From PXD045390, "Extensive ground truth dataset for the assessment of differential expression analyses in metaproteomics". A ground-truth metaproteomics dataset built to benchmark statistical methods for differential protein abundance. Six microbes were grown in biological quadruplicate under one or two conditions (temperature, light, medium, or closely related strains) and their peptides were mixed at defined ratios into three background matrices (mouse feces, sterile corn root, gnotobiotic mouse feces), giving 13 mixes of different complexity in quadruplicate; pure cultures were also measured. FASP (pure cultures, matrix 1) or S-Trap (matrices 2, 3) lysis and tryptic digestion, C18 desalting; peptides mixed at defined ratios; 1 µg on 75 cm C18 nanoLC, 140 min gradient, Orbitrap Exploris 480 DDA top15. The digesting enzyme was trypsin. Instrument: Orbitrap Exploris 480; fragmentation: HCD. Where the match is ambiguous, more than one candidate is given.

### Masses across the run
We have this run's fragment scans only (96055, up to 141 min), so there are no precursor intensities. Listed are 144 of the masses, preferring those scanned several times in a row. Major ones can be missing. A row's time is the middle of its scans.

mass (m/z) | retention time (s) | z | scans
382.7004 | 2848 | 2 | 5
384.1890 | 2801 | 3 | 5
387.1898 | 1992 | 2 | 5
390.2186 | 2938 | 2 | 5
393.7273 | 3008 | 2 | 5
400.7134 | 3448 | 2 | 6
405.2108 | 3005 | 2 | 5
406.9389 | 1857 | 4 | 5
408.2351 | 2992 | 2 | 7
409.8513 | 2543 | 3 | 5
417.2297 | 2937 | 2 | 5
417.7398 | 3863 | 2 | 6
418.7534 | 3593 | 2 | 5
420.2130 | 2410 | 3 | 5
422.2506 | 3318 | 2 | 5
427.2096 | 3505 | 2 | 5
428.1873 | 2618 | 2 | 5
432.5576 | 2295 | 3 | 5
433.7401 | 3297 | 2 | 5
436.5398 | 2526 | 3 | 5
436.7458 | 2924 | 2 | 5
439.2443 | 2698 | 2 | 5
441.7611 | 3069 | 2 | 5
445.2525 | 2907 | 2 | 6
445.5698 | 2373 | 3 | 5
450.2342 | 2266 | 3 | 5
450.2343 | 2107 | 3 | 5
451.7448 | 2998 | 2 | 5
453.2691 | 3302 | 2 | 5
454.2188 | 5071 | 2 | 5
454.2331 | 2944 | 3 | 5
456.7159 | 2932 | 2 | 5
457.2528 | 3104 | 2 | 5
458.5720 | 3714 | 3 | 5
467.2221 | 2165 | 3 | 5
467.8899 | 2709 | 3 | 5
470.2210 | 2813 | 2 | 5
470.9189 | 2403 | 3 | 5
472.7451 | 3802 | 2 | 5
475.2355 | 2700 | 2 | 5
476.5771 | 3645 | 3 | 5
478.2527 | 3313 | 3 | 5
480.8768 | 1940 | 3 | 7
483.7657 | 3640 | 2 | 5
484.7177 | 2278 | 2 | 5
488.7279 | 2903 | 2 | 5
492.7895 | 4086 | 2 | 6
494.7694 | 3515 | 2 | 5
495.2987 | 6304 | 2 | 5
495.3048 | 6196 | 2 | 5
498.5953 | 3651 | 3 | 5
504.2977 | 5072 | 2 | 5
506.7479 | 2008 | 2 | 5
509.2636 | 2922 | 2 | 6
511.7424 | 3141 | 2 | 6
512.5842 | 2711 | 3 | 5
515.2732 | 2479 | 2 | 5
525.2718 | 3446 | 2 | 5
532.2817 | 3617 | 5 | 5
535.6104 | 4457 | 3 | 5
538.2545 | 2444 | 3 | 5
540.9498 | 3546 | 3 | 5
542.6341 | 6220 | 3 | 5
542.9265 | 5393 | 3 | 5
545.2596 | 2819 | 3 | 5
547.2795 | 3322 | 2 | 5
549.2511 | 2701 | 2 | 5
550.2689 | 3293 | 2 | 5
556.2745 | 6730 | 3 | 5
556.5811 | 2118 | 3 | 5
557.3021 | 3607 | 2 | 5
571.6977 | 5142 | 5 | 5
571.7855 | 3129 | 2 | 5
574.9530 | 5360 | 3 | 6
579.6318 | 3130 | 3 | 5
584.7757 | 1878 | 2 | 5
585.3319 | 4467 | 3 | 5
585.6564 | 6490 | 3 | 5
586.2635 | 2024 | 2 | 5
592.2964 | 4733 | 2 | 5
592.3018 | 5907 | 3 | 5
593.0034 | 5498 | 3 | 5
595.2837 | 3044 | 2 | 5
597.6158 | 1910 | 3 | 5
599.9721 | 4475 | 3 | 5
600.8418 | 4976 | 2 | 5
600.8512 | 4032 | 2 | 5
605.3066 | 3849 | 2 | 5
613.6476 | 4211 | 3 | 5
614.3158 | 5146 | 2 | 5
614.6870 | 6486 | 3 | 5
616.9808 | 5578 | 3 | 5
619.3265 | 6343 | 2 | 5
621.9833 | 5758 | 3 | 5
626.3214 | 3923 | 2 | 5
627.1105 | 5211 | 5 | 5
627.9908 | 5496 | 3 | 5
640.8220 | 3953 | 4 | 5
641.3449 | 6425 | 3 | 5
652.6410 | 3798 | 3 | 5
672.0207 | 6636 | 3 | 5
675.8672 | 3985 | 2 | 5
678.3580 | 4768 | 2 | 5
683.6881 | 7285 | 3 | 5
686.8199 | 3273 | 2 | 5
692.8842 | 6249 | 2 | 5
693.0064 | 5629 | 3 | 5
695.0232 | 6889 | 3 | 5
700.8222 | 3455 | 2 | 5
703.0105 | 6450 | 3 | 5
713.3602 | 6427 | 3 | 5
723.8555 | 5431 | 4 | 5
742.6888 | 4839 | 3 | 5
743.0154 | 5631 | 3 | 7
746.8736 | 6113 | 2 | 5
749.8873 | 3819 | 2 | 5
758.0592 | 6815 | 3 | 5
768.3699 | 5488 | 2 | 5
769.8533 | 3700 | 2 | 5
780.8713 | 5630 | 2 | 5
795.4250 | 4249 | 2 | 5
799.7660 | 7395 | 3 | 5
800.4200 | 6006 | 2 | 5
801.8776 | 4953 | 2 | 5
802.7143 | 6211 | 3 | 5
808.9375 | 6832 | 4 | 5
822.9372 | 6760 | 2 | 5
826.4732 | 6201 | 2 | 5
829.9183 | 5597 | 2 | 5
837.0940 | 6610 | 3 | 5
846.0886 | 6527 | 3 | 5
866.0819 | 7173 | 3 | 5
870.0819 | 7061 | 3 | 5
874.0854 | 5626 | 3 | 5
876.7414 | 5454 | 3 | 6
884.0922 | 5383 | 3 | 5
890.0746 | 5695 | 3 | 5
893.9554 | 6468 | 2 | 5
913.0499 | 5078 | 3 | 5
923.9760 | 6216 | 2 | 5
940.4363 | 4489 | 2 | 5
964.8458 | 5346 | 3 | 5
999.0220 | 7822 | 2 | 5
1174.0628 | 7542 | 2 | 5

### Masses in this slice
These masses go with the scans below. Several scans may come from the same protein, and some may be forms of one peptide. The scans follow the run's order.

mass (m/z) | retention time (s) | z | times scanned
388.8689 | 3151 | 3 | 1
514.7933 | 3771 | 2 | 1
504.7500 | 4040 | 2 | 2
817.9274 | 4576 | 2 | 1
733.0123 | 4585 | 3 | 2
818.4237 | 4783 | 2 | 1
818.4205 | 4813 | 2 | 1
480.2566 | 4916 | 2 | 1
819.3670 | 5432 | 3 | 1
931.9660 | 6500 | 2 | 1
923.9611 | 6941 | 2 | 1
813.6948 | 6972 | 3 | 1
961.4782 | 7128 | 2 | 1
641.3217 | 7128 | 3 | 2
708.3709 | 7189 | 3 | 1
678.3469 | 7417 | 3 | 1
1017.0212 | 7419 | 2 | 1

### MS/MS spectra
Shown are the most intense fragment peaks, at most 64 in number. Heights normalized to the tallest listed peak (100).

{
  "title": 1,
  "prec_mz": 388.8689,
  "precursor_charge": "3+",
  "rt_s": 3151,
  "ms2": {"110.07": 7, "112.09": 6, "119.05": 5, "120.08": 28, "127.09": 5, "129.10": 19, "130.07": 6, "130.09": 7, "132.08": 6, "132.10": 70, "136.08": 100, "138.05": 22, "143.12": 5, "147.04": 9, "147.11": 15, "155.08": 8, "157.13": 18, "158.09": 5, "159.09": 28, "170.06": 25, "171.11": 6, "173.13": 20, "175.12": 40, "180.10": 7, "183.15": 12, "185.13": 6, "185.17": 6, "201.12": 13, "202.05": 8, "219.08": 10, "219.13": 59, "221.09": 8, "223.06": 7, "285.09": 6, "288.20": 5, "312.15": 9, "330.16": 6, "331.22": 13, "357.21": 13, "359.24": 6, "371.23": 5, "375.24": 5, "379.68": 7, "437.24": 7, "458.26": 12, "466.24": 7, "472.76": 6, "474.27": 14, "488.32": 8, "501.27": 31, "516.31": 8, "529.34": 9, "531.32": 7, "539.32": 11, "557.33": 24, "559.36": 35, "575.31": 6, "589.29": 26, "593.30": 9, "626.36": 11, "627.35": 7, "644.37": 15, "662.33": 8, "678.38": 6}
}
Leading candidate: YGAIWGADRR
Assignment confidence: very high
Could also be: none
Fragment annotation:
y1: 175.12
y2: 331.22
y7²⁺: 437.24
y8²⁺: 472.76
y9²⁺: 501.27
b2: 221.09
y1-NH3: 158.09
immonium R-NH3: 112.09
immonium Y: 136.08
immonium W: 159.09

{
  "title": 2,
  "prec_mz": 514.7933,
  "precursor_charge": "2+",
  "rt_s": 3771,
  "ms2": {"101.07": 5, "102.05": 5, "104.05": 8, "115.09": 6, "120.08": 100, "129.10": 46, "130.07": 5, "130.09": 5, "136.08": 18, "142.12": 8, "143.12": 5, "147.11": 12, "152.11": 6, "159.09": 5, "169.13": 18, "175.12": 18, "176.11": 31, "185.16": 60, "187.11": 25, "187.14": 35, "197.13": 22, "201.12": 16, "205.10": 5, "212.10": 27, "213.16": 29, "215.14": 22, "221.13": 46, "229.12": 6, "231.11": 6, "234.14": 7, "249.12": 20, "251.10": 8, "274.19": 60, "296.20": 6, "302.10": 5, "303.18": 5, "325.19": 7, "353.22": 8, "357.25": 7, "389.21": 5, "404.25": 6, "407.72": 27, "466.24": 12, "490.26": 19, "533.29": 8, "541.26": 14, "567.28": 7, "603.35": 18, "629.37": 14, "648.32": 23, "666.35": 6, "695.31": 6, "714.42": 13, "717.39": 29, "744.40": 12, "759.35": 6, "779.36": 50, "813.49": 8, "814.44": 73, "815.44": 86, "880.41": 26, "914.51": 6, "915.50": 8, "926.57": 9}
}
Leading candidate: LTPNITDVR
Assignment confidence: very high
Could also be: none
Fragment annotation:
y1: 175.12
y2: 274.19
y3: 389.21
y4: 490.26
y5: 603.35
y6: 717.39
y7: 814.44
y7²⁺: 407.72
y8: 915.50
b2: 215.14
b2-H2O: 197.13
a2: 187.14
PNI internal: 325.19
PNITD internal: 541.26
Likely co-fragmented peptide: IVADGVNALR, charge 2, m/z 514.30; its peaks: b2 213.16, y6 629.37, y7 744.40, y8 815.44, y9 914.51

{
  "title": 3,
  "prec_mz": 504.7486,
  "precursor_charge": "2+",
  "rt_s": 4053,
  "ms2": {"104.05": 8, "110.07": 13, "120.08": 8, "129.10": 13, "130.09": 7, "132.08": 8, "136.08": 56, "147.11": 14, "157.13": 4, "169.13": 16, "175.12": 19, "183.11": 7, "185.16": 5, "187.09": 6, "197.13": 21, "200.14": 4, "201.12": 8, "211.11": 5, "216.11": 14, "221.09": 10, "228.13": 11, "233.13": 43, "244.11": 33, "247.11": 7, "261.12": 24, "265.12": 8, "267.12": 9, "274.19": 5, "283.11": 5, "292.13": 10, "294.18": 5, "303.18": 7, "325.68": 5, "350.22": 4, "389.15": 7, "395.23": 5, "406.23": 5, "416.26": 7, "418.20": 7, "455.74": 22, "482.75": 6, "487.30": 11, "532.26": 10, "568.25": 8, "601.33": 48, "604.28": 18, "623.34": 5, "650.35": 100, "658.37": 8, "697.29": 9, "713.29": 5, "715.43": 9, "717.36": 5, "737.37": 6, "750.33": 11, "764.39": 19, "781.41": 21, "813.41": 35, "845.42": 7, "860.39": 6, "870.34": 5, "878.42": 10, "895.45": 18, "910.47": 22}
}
Leading candidate: YGAIWGADR
Assignment confidence: very high
Could also be: none
Fragment annotation:
y1: 175.12
y4: 418.20
y5: 604.28
y6: 717.36
y8: 845.42
b2: 221.09
b3: 292.13
immonium Y: 136.08
Likely co-fragmented peptide: VPYPFSTAK, charge 2, m/z 505.27; its peaks: y1 147.11, b2 197.13, y4 406.23, y6 650.35, y7 813.41, y8 910.47

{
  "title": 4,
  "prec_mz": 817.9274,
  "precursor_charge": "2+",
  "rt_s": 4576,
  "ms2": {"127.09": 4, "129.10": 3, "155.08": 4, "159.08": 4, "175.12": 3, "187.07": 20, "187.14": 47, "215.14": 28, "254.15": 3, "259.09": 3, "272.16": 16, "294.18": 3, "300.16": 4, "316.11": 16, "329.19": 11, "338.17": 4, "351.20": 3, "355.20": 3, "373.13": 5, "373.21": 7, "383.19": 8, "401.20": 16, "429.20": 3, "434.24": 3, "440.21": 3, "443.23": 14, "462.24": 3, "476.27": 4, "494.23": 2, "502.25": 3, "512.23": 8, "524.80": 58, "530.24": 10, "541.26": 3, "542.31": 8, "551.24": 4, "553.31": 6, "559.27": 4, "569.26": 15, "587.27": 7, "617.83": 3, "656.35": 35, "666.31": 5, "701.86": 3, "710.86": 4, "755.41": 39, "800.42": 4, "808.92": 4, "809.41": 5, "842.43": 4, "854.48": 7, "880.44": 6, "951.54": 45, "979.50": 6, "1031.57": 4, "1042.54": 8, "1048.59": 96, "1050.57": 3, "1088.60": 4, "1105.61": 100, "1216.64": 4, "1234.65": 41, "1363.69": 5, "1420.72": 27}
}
Leading candidate: TLGEEGPPVVNVNGPR
Assignment confidence: very high
Could also be: none
Fragment annotation:
y1: 175.12
y3: 329.19
y4: 443.23
y5: 542.31
y6: 656.35
y7: 755.41
y8: 854.48
y9: 951.54
y9²⁺: 476.27
y10: 1048.59
y10²⁺: 524.80
y11: 1105.61
y11²⁺: 553.31
y12: 1234.65
y12²⁺: 617.83
y14: 1420.72
y14²⁺: 710.86
b2: 215.14
b3: 272.16
b4: 401.20
b5: 530.24
b6: 587.27
b9: 880.44
b10: 979.50
b14: 1363.69
y10-NH3: 1031.57
y12-H2O: 1216.64
y14-H2O²⁺: 701.86
b3-H2O: 254.15
b4-H2O: 383.19
b5-H2O: 512.23
b6-H2O: 569.26
b7-H2O: 666.31
a2: 187.14
a4: 373.21
a5: 502.25
a6: 559.27
p-H2O²⁺: 808.92
p-NH3²⁺: 809.41
GP-CO internal: 127.09
GP internal: 155.08
GE-CO internal: 159.08
GE internal: 187.07
EE internal: 259.09
PPV internal: 294.18
LGE internal: 300.16
GEE internal: 316.11
GPPV internal: 351.20
GEEG internal: 373.13
LGEE internal: 429.20

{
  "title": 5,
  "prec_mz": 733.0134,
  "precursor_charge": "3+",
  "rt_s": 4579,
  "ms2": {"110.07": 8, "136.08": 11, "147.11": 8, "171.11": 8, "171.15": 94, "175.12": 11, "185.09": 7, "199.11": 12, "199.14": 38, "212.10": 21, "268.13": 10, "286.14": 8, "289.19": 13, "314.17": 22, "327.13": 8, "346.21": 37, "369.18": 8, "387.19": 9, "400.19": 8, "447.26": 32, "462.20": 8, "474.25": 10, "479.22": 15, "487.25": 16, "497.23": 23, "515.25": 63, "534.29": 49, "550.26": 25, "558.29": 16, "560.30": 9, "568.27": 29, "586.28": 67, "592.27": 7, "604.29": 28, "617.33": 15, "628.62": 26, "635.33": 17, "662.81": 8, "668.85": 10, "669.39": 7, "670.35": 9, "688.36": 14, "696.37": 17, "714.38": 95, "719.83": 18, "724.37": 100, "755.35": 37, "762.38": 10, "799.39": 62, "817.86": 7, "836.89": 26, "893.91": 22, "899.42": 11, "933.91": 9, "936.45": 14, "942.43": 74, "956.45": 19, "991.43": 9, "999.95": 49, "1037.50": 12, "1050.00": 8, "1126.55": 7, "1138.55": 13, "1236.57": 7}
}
Leading candidate: VVDPNYANWTTHPNNPMAR
Assignment confidence: very high
Could also be: none
Fragment annotation:
y1: 175.12
y4: 474.25
y7: 799.39
y8: 936.45
y9: 1037.50
y10: 1138.55
y11²⁺: 662.81
y12²⁺: 719.83
y13²⁺: 755.35
y14²⁺: 836.89
y15²⁺: 893.91
y16²⁺: 942.43
y16³⁺: 628.62
y17²⁺: 999.95
b2: 199.14
b3: 314.17
y5-NH3²⁺: 286.14
y16-NH3²⁺: 933.91
y17-NH3²⁺: 991.43
a2: 171.15
immonium H: 110.07
immonium Y: 136.08

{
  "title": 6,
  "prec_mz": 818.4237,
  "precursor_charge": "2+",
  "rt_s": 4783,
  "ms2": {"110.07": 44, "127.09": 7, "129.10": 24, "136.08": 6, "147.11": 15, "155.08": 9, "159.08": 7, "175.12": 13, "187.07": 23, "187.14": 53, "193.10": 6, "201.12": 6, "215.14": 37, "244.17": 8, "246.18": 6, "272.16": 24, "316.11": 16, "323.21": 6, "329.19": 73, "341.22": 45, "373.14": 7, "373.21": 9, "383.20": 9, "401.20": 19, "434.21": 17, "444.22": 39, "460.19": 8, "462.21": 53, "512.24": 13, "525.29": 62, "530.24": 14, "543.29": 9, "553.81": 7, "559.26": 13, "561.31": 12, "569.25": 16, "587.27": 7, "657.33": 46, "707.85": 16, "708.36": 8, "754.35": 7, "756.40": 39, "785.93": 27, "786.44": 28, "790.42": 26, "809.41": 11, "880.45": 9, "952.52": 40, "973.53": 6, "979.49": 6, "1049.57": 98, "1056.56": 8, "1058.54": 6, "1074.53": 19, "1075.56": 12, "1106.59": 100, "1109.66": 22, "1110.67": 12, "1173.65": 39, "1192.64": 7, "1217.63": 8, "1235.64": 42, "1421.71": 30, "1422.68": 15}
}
Against scan 4, this peptide measures about 0.99 Da heavier. Shared peaks include that scan's b2, b3, b4, b5, b6, b9, y1 and y3. Shifted by that mass: scan 4's y4 to 444.22, y5 to 543.29, y6 to 657.33, y7 to 756.40, y9 to 952.52.
Leading candidate: TLGEEGPPVVNVN[Deamidated]GPR
Assignment confidence: very high
Could also be: none
Fragment annotation:
y1: 175.12
y3: 329.19
y4: 444.22
y5: 543.29
y6: 657.33
y7: 756.40
y9: 952.52
y10: 1049.57
y10²⁺: 525.29
y11: 1106.59
y11²⁺: 553.81
y12: 1235.64
y14: 1421.71
b2: 215.14
b3: 272.16
b4: 401.20
b5: 530.24
b6: 587.27
b9: 880.45
b12: 1192.64
y12-H2O: 1217.63
b4-H2O: 383.20
b5-H2O: 512.24
b6-H2O: 569.25
b11-H2O: 1075.56
a2: 187.14
a3: 244.17
a4: 373.21
p-H2O²⁺: 809.41
GP-CO internal: 127.09
GP internal: 155.08
GE-CO internal: 159.08
GE internal: 187.07
GEE internal: 316.11
GEEG internal: 373.14

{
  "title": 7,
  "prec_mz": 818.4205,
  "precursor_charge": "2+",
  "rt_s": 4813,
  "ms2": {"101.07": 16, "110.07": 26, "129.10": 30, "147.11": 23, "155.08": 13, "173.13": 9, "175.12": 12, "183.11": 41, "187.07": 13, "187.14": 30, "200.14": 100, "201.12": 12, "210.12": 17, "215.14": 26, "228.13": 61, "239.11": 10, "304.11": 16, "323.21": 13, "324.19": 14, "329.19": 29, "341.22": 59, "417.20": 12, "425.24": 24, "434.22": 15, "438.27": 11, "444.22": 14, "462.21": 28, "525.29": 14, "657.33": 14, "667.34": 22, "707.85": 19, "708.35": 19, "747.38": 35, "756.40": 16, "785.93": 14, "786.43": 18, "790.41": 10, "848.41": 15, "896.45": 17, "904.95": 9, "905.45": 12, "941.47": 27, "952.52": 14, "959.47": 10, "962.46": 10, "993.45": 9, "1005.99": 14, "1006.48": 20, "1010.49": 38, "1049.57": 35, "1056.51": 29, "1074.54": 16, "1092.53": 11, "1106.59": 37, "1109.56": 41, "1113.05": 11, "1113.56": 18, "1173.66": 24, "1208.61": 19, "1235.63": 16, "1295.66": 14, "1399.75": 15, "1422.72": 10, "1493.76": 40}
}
Same precursor as scan 6. Recurring here: that scan's y4, y6, y7, y9, y10, y10²⁺, y11 and y12.
Leading candidate: TLGEEGPPVVNVN[Deamidated]GPR
Assignment confidence: very high
Could also be: none
Fragment annotation:
y1: 175.12
y3: 329.19
y4: 444.22
y6: 657.33
y7: 756.40
y9: 952.52
y10: 1049.57
y10²⁺: 525.29
y11: 1106.59
y12: 1235.63
b2: 215.14
a2: 187.14

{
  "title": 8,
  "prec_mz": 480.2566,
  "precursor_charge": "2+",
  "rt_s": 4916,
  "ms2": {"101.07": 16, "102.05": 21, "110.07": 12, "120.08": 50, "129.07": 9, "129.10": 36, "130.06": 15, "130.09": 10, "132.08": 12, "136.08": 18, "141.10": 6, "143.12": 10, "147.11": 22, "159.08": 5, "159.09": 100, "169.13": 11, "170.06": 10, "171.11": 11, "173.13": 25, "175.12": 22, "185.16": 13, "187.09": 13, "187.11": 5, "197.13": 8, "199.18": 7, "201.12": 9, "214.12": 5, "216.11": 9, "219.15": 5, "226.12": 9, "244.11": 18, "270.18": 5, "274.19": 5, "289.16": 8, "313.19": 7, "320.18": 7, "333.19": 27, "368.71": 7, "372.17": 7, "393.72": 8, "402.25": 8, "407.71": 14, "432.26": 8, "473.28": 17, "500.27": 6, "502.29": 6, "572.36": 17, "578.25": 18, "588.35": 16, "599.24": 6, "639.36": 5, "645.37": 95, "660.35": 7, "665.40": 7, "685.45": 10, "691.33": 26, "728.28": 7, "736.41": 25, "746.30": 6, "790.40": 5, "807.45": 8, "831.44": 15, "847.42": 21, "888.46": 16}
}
Leading candidate: AGWGGVVWK
Assignment confidence: very high
Could also be: none
Fragment annotation:
y1: 147.11
y2: 333.19
y3: 432.26
y5: 588.35
y6: 645.37
y7: 831.44
y8: 888.46
b2: 129.07
b4: 372.17
y1-H2O: 129.10
y1-NH3: 130.09
y7-NH3²⁺: 407.71
a2: 101.07
GGV internal: 214.12
GGVV internal: 313.19
immonium W: 159.09

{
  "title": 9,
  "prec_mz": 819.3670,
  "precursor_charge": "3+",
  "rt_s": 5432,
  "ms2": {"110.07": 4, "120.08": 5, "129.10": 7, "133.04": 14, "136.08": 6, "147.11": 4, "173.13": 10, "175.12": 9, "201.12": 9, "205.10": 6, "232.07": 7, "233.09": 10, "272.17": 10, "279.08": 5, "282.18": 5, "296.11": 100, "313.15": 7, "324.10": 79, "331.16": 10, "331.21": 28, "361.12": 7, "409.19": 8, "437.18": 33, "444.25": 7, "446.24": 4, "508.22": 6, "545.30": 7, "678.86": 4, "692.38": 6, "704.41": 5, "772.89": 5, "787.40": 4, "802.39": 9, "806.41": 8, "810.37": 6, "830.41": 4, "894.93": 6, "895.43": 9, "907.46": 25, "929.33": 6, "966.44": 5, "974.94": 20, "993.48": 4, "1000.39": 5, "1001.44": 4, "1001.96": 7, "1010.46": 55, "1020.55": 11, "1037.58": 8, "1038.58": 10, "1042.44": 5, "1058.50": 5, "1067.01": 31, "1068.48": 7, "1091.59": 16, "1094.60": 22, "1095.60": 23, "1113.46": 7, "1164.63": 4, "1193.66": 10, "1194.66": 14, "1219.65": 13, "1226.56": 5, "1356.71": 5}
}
Leading candidate: C[Carbamidomethyl]YIAC[Carbamidomethyl]EDTSHQAITNFVDGVR
Assignment confidence: very high
Could also be: none
Fragment annotation:
y1: 175.12
y3: 331.21
y4: 446.24
y5: 545.30
y6: 692.38
y7: 806.41
y8: 907.46
y9: 1020.55
y10: 1091.59
y11: 1219.65
y12: 1356.71
y12²⁺: 678.86
y14²⁺: 772.89
y15²⁺: 830.41
y16²⁺: 894.93
y17²⁺: 974.94
y18²⁺: 1010.46
y19²⁺: 1067.01
b2: 324.10
b3: 437.18
b4: 508.22
y17-NH3²⁺: 966.44
y18-H2O²⁺: 1001.44
y18-NH3²⁺: 1001.96
y19-NH3²⁺: 1058.50
a1: 133.04
a2: 296.11
a3: 409.19
AC[Carbamidomethyl] internal: 232.07
AC[Carbamidomethyl]E internal: 361.12
immonium H: 110.07
immonium F: 120.08
immonium Y: 136.08
y16²⁺ M+1: 895.43

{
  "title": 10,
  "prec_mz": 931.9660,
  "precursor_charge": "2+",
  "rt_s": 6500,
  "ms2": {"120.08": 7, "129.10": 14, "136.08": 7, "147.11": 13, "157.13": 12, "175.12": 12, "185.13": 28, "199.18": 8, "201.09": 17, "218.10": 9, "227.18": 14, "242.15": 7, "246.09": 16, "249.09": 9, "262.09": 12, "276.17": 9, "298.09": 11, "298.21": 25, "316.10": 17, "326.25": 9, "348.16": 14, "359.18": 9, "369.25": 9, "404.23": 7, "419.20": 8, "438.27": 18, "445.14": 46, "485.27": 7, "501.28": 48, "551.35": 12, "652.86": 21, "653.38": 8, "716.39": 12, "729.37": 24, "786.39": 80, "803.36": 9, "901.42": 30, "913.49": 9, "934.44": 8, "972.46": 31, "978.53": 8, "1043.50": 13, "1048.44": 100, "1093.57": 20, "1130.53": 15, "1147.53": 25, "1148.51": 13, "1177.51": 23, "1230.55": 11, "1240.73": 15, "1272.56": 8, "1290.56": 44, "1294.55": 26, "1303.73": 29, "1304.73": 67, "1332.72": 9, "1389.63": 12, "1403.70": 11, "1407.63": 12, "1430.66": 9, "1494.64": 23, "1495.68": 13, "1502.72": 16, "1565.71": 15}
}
Leading candidate: ALIASIM[Oxidation]VPC[Carbamidomethyl]EEEAWK
Assignment confidence: high
Could also be: none
Fragment annotation:
y1: 147.11
y3: 404.23
y8: 1048.44
y9: 1147.53
y10: 1294.55
y11: 1407.63
y12: 1494.64
y13: 1565.71
b2: 185.13
b3: 298.21
b4: 369.25
b7: 716.39
y1-H2O: 129.10
y10-CH4SO: 1230.55
y11-H2O: 1389.63
y12-CH4SO: 1430.66
b5-H2O: 438.27
b6-H2O: 551.35
a2: 157.13
SIM[Oxidation] internal: 348.16
ASIM[Oxidation] internal: 419.20
Likely co-fragmented peptide: NMITGAAQM[Oxidation]DGAILVC[Carbamidomethyl]SAADGPMPQTR, charge 3, m/z 931.43; its peaks: y1 175.12, b2 246.09, y2 276.17, b3 359.18, y4 501.28, y6 729.37, y7 786.39, y8 901.42, y9 972.46, y10 1043.50, y12 1290.56, y14 1502.72

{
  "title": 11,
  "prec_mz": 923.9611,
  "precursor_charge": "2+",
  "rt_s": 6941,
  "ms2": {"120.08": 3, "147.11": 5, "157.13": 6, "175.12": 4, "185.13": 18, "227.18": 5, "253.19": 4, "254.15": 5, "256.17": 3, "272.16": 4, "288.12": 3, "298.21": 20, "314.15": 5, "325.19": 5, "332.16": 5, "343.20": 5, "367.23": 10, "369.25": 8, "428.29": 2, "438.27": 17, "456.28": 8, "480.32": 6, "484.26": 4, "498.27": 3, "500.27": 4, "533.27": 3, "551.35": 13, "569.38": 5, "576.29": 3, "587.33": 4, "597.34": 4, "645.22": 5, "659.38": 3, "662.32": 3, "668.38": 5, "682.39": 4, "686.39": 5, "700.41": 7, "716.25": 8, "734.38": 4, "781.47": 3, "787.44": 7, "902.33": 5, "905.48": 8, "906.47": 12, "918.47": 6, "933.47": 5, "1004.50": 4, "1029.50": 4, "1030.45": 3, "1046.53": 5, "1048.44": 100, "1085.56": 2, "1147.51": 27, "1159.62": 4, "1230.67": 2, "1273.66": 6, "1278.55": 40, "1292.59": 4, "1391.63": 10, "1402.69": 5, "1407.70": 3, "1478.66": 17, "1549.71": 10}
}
Relative to scan 10, this peptide measures about 16.01 Da lighter. Shared peaks include that scan's b2, b3, b4, y1, y8 and y9. Moved by the same mass: that scan's y10 to 1278.55, y11 to 1391.63, y12 to 1478.66, y13 to 1549.71.
Leading candidate: ALIASIMVPC[Carbamidomethyl]EEEAWK
Assignment confidence: very high
Could also be: none
Fragment annotation:
y1: 147.11
y4: 533.27
y5: 662.32
y8: 1048.44
y9: 1147.51
y10: 1278.55
y11: 1391.63
y12: 1478.66
y13: 1549.71
b2: 185.13
b3: 298.21
b4: 369.25
b5: 456.28
b7: 700.41
b5-H2O: 438.27
b6-H2O: 551.35
b7-H2O: 682.39
b8-H2O: 781.47
a2: 157.13
a5: 428.29
LI internal: 227.18
IAS-H2O internal: 254.15
IAS internal: 272.16
SIM-H2O internal: 314.15
SIM internal: 332.16
PC[Carbamidomethyl]EEE internal: 645.22
PC[Carbamidomethyl]EEEA internal: 716.25

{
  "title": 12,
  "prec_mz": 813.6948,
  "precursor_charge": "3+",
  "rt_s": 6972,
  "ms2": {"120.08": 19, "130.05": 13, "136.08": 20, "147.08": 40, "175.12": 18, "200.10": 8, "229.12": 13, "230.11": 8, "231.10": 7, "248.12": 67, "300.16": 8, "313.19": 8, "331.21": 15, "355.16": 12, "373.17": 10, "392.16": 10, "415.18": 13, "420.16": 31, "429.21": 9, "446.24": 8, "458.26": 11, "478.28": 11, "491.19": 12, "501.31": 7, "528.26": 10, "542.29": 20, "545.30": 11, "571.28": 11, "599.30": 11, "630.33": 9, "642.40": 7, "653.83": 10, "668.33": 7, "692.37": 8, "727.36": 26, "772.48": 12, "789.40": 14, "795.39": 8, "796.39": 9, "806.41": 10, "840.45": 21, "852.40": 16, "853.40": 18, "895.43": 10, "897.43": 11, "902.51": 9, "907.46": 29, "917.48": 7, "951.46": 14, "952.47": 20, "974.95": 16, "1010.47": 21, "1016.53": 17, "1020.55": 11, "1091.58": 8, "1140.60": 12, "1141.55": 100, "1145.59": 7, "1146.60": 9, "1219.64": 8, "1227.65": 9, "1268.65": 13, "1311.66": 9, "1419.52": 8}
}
Against scan 9, the neutral mass is about 17.02 Da lighter. Recurring here: that scan's y6, y7, y8, y9, y10, y11, y17²⁺ and y18²⁺. Shifted by that mass: scan 9's b3 to 420.16.
Leading candidate: C[Pyro-carbamidomethyl]YIAC[Carbamidomethyl]EDTSHQAITNFVDGVR
Assignment confidence: moderate
Could also be: none
Fragment annotation:
y1: 175.12
y3: 331.21
y4: 446.24
y5: 545.30
y6: 692.37
y7: 806.41
y8: 907.46
y9: 1020.55
y10: 1091.58
y11: 1219.64
y17²⁺: 974.95
y18²⁺: 1010.47
b3: 420.16
b4: 491.19
b12: 1419.52
y4-NH3: 429.21
a3: 392.16
QAI internal: 313.19
immonium F: 120.08
immonium Y: 136.08

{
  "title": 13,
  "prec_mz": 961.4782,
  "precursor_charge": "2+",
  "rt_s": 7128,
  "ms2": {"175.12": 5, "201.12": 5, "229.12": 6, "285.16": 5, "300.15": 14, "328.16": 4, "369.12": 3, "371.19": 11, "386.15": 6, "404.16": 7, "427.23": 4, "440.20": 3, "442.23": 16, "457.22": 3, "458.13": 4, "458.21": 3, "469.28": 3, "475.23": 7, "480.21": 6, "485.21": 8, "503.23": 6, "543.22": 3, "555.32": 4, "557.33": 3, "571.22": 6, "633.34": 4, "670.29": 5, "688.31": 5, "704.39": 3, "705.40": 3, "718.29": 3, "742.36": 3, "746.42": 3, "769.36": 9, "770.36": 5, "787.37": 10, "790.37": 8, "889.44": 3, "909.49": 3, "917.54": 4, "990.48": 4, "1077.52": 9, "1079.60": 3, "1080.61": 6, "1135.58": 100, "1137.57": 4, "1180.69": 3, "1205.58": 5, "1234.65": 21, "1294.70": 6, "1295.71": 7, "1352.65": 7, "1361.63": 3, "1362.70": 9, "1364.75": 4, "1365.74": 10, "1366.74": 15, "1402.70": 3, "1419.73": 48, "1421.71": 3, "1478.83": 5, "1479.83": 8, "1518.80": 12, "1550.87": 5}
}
Leading candidate: GMGSAVGQVPEYIEMVVR
Assignment confidence: very high
Could also be: none
Fragment annotation:
y1: 175.12
y5: 633.34
y6: 746.42
y7: 909.49
y9: 1135.58
y10: 1234.65
y11: 1362.70
y12: 1419.73
y13: 1518.80
b5: 404.16
b6: 503.23
b8: 688.31
b9: 787.37
y12-NH3: 1402.70
b5-H2O: 386.15
b6-H2O: 485.21
b8-H2O: 670.29
b9-H2O: 769.36
a6: 475.23
VGQ internal: 285.16
Likely co-fragmented peptide: DIAAAIADVYLVDKLNSK, charge 2, m/z 960.03; its peaks: b2 229.12, b3 300.15, b4 371.19, b5 442.23, b6 555.32, y6 704.39

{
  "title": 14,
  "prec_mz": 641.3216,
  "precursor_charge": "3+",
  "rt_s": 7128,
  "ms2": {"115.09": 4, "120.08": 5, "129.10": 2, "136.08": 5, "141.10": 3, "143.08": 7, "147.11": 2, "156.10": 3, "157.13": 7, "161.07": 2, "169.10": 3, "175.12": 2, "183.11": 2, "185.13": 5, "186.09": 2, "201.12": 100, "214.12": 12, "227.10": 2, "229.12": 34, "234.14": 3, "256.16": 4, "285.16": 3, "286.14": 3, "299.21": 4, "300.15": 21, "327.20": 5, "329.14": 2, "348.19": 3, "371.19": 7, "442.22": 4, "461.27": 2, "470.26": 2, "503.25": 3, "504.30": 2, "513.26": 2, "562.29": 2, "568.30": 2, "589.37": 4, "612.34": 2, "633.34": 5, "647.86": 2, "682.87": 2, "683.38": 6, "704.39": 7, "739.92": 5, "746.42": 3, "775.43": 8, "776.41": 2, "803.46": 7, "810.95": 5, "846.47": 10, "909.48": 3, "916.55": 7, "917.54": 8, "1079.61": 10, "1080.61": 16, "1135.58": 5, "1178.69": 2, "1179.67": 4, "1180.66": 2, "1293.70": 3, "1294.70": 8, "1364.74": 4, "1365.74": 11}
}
Same neutral mass as scan 13, at another charge and at about the same time. Recurring here: scan 13's y1, y5, y6, y7 and y9.
Leading candidate: GMGSAVGQVPEYIEMVVR
Assignment confidence: high
Could also be: none
Fragment annotation:
y1: 175.12
y4: 504.30
y5: 633.34
y6: 746.42
y7: 909.48
y9: 1135.58
y9²⁺: 568.30
a2: 161.07
immonium Y: 136.08
Likely co-fragmented peptide: DIAAAIADVYLVDKLNSK, charge 3, m/z 640.35; its peaks: y1 147.11, b2 229.12, y2 234.14, b3 300.15, y3 348.19, b4 371.19, y4 461.27, y5 589.37, y6 704.39, y7 803.46, y8 916.55, y9 1079.61, y11 1293.70, y12 1364.74

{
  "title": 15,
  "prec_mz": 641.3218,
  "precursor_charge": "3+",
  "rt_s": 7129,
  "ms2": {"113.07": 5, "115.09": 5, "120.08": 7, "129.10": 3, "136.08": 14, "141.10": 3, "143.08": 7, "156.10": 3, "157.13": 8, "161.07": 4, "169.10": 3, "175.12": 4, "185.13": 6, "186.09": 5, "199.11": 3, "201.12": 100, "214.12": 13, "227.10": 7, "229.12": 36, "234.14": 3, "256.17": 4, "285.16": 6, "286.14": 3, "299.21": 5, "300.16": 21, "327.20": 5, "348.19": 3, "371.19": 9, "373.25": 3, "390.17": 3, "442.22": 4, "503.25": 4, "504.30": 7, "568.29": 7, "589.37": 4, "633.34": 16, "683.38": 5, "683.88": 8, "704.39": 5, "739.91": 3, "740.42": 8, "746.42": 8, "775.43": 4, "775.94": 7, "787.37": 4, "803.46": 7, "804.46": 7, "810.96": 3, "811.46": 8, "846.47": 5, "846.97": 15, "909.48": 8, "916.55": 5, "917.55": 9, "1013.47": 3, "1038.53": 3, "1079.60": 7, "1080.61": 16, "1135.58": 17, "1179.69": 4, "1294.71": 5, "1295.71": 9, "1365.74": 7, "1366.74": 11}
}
Same precursor as scan 14 and at about the same time. Shared peaks include scan 14's y1, y4, y5, y6, y7, y9 and y9²⁺.
Leading candidate: GMGSAVGQVPEYIEMVVR
Assignment confidence: high
Could also be: none
Fragment annotation:
y1: 175.12
y3: 373.25
y4: 504.30
y5: 633.34
y6: 746.42
y7: 909.48
y8: 1038.53
y9: 1135.58
y9²⁺: 568.29
b9: 787.37
b11: 1013.47
a2: 161.07
immonium Y: 136.08
Likely co-fragmented peptide: DIAAAIADVYLVDKLNSK, charge 3, m/z 640.35; its peaks: b2 229.12, y2 234.14, b3 300.16, y3 348.19, b4 371.19, y5 589.37, y6 704.39, y7 803.46, y8 916.55, y9 1079.60

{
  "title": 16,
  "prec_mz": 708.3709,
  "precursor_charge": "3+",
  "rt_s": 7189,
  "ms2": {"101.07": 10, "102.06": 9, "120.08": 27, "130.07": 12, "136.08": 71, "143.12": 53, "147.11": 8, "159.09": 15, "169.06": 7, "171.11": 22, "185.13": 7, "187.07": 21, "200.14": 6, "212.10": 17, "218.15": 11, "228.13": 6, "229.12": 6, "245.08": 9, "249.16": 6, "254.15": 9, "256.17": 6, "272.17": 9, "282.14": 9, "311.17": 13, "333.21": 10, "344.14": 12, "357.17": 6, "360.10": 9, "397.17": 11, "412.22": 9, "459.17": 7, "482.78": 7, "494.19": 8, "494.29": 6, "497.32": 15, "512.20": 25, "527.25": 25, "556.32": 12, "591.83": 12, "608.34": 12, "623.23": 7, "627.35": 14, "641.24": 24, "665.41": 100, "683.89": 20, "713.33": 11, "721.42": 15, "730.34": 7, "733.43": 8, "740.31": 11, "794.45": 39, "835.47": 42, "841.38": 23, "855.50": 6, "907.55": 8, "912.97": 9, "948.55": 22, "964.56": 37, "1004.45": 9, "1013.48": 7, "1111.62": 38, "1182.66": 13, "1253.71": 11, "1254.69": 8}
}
Leading candidate: AVPNVTDWQYLNLNYIAK as its M+1 isotope
Assignment confidence: high
Could also be: none
Fragment annotation:
y1: 147.11
y2: 218.15
y4: 494.29
y5: 608.34
y6: 721.42
y7: 835.47
y8: 948.55
y9: 1111.62
y9²⁺: 556.32
b2: 171.11
y2-H2O: 200.14
a2: 143.12
VPN internal: 311.17
PNVT internal: 412.22
PNVTD internal: 527.25
PNVTDW internal: 713.33
immonium Q: 101.07
immonium Y: 136.08
immonium W: 159.09

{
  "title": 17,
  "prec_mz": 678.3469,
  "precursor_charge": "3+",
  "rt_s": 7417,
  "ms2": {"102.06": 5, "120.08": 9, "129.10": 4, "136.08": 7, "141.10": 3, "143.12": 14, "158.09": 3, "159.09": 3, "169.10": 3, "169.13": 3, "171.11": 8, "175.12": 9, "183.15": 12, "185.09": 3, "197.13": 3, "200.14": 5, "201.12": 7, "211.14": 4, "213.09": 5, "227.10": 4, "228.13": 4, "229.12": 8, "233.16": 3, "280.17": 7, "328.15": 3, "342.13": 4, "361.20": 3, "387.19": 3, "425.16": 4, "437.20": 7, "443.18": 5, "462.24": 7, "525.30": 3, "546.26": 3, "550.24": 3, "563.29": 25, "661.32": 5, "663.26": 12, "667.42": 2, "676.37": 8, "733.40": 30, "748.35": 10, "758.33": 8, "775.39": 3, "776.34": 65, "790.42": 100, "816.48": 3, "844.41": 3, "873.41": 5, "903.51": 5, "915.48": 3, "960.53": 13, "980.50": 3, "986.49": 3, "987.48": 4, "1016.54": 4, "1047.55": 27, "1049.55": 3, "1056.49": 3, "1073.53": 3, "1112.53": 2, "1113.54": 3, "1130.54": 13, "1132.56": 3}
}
Leading candidate: DPETYGLPISGIGGITTWR
Assignment confidence: very high
Could also be: none
Fragment annotation:
y1: 175.12
y2: 361.20
y3: 462.24
y4: 563.29
y5: 676.37
y6: 733.40
y7: 790.42
y8: 903.51
y9: 960.53
y10: 1047.55
b2: 213.09
b3: 342.13
b4: 443.18
b6: 663.26
b7: 776.34
b8: 873.41
b9: 986.49
b11: 1130.54
y1-NH3: 158.09
y4-NH3: 546.26
b4-H2O: 425.16
b7-H2O: 758.33
b11-H2O: 1112.53
a2: 185.09
a7: 748.35
GL-CO internal: 143.12
GL internal: 171.11
LP-CO internal: 183.15
IS internal: 201.12
LP internal: 211.14
PE internal: 227.10
GIG internal: 228.13
PET internal: 328.15
PISGIG internal: 525.30
PETYGL internal: 661.32
immonium E: 102.06
immonium Y: 136.08
immonium W: 159.09

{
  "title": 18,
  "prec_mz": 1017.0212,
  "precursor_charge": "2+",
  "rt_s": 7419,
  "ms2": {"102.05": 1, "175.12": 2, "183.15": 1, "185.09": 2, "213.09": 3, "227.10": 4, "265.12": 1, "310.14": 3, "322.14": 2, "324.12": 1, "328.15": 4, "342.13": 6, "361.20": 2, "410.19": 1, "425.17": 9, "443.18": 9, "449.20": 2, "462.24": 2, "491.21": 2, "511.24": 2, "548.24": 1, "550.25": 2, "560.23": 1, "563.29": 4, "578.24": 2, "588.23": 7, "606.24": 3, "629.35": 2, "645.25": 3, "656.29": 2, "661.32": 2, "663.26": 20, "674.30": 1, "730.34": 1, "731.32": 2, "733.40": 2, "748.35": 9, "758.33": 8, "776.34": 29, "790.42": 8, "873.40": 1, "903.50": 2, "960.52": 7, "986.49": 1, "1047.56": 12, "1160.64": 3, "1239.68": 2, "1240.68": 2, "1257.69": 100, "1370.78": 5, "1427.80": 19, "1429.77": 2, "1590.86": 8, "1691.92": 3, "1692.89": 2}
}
The same neutral mass as scan 17, in a different charge state and at about the same time. Recurring here: that scan's y2, y3, y4, y6, y7, y8, y9 and y10.
Leading candidate: DPETYGLPISGIGGITTWR
Assignment confidence: very high
Could also be: none
Fragment annotation:
y1: 175.12
y2: 361.20
y3: 462.24
y4: 563.29
y6: 733.40
y7: 790.42
y8: 903.50
y9: 960.52
y10: 1047.56
y11: 1160.64
y12: 1257.69
y12²⁺: 629.35
y13: 1370.78
y14: 1427.80
y15: 1590.86
y16: 1691.92
b2: 213.09
b3: 342.13
b4: 443.18
b5: 606.24
b6: 663.26
b7: 776.34
b8: 873.40
y12-H2O: 1239.68
y12-NH3: 1240.68
b3-H2O: 324.12
b4-H2O: 425.17
b5-H2O: 588.23
b6-H2O: 645.25
b7-H2O: 758.33
a2: 185.09
a5: 578.24
a7: 748.35
PE internal: 227.10
TY internal: 265.12
PET-H2O internal: 310.14
TYG internal: 322.14
PET internal: 328.15
PETY internal: 491.21
PETYG internal: 548.24
PETYGL internal: 661.32
immonium E: 102.05

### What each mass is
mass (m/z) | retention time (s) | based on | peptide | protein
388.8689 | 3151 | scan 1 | YGAIWGADRR | pydA
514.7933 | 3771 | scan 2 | LTPNITDVR | pydA
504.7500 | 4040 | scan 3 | YGAIWGADR | pydA
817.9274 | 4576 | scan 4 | TLGEEGPPVVNVNGPR | pydA
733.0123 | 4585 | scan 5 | VVDPNYANWTTHPNNPMAR | pydA
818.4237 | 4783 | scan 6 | TLGEEGPPVVNVN[Deamidated]GPR | pydA
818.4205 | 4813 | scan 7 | TLGEEGPPVVNVN[Deamidated]GPR | pydA
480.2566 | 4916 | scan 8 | AGWGGVVWK | pydA
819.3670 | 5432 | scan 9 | C[Carbamidomethyl]YIAC[Carbamidomethyl]EDTSHQAITNFVDGVR | pydA
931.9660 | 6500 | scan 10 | ALIASIM[Oxidation]VPC[Carbamidomethyl]EEEAWK | pydA
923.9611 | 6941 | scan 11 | ALIASIMVPC[Carbamidomethyl]EEEAWK | pydA
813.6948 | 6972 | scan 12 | C[Pyro-carbamidomethyl]YIAC[Carbamidomethyl]EDTSHQAITNFVDGVR (uncertain) | pydA, if the peptide is right
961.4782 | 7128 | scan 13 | GMGSAVGQVPEYIEMVVR | pydA
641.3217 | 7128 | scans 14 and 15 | GMGSAVGQVPEYIEMVVR | pydA
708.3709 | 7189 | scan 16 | AVPNVTDWQYLNLNYIAK as its M+1 isotope | pydA
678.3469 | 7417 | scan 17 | DPETYGLPISGIGGITTWR | pydA
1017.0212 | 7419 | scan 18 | DPETYGLPISGIGGITTWR | pydA

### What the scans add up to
- Scans 1, 2, 3, 4, 5, 6, 7, 8, 9, 10, 11, 13, 14, 15, 16, 17 and 18: 11 peptides of dihydrouracil dehydrogenase (NAD(+)) (pydA, Q1MCY3, Rhizobium johnstonii). These scans cover residues 37-71, 104-119, 147-164, 178-186, 251-269, 322-339, 353-373 and 415-433 of its 437 residues. Scan 12 may belong here too.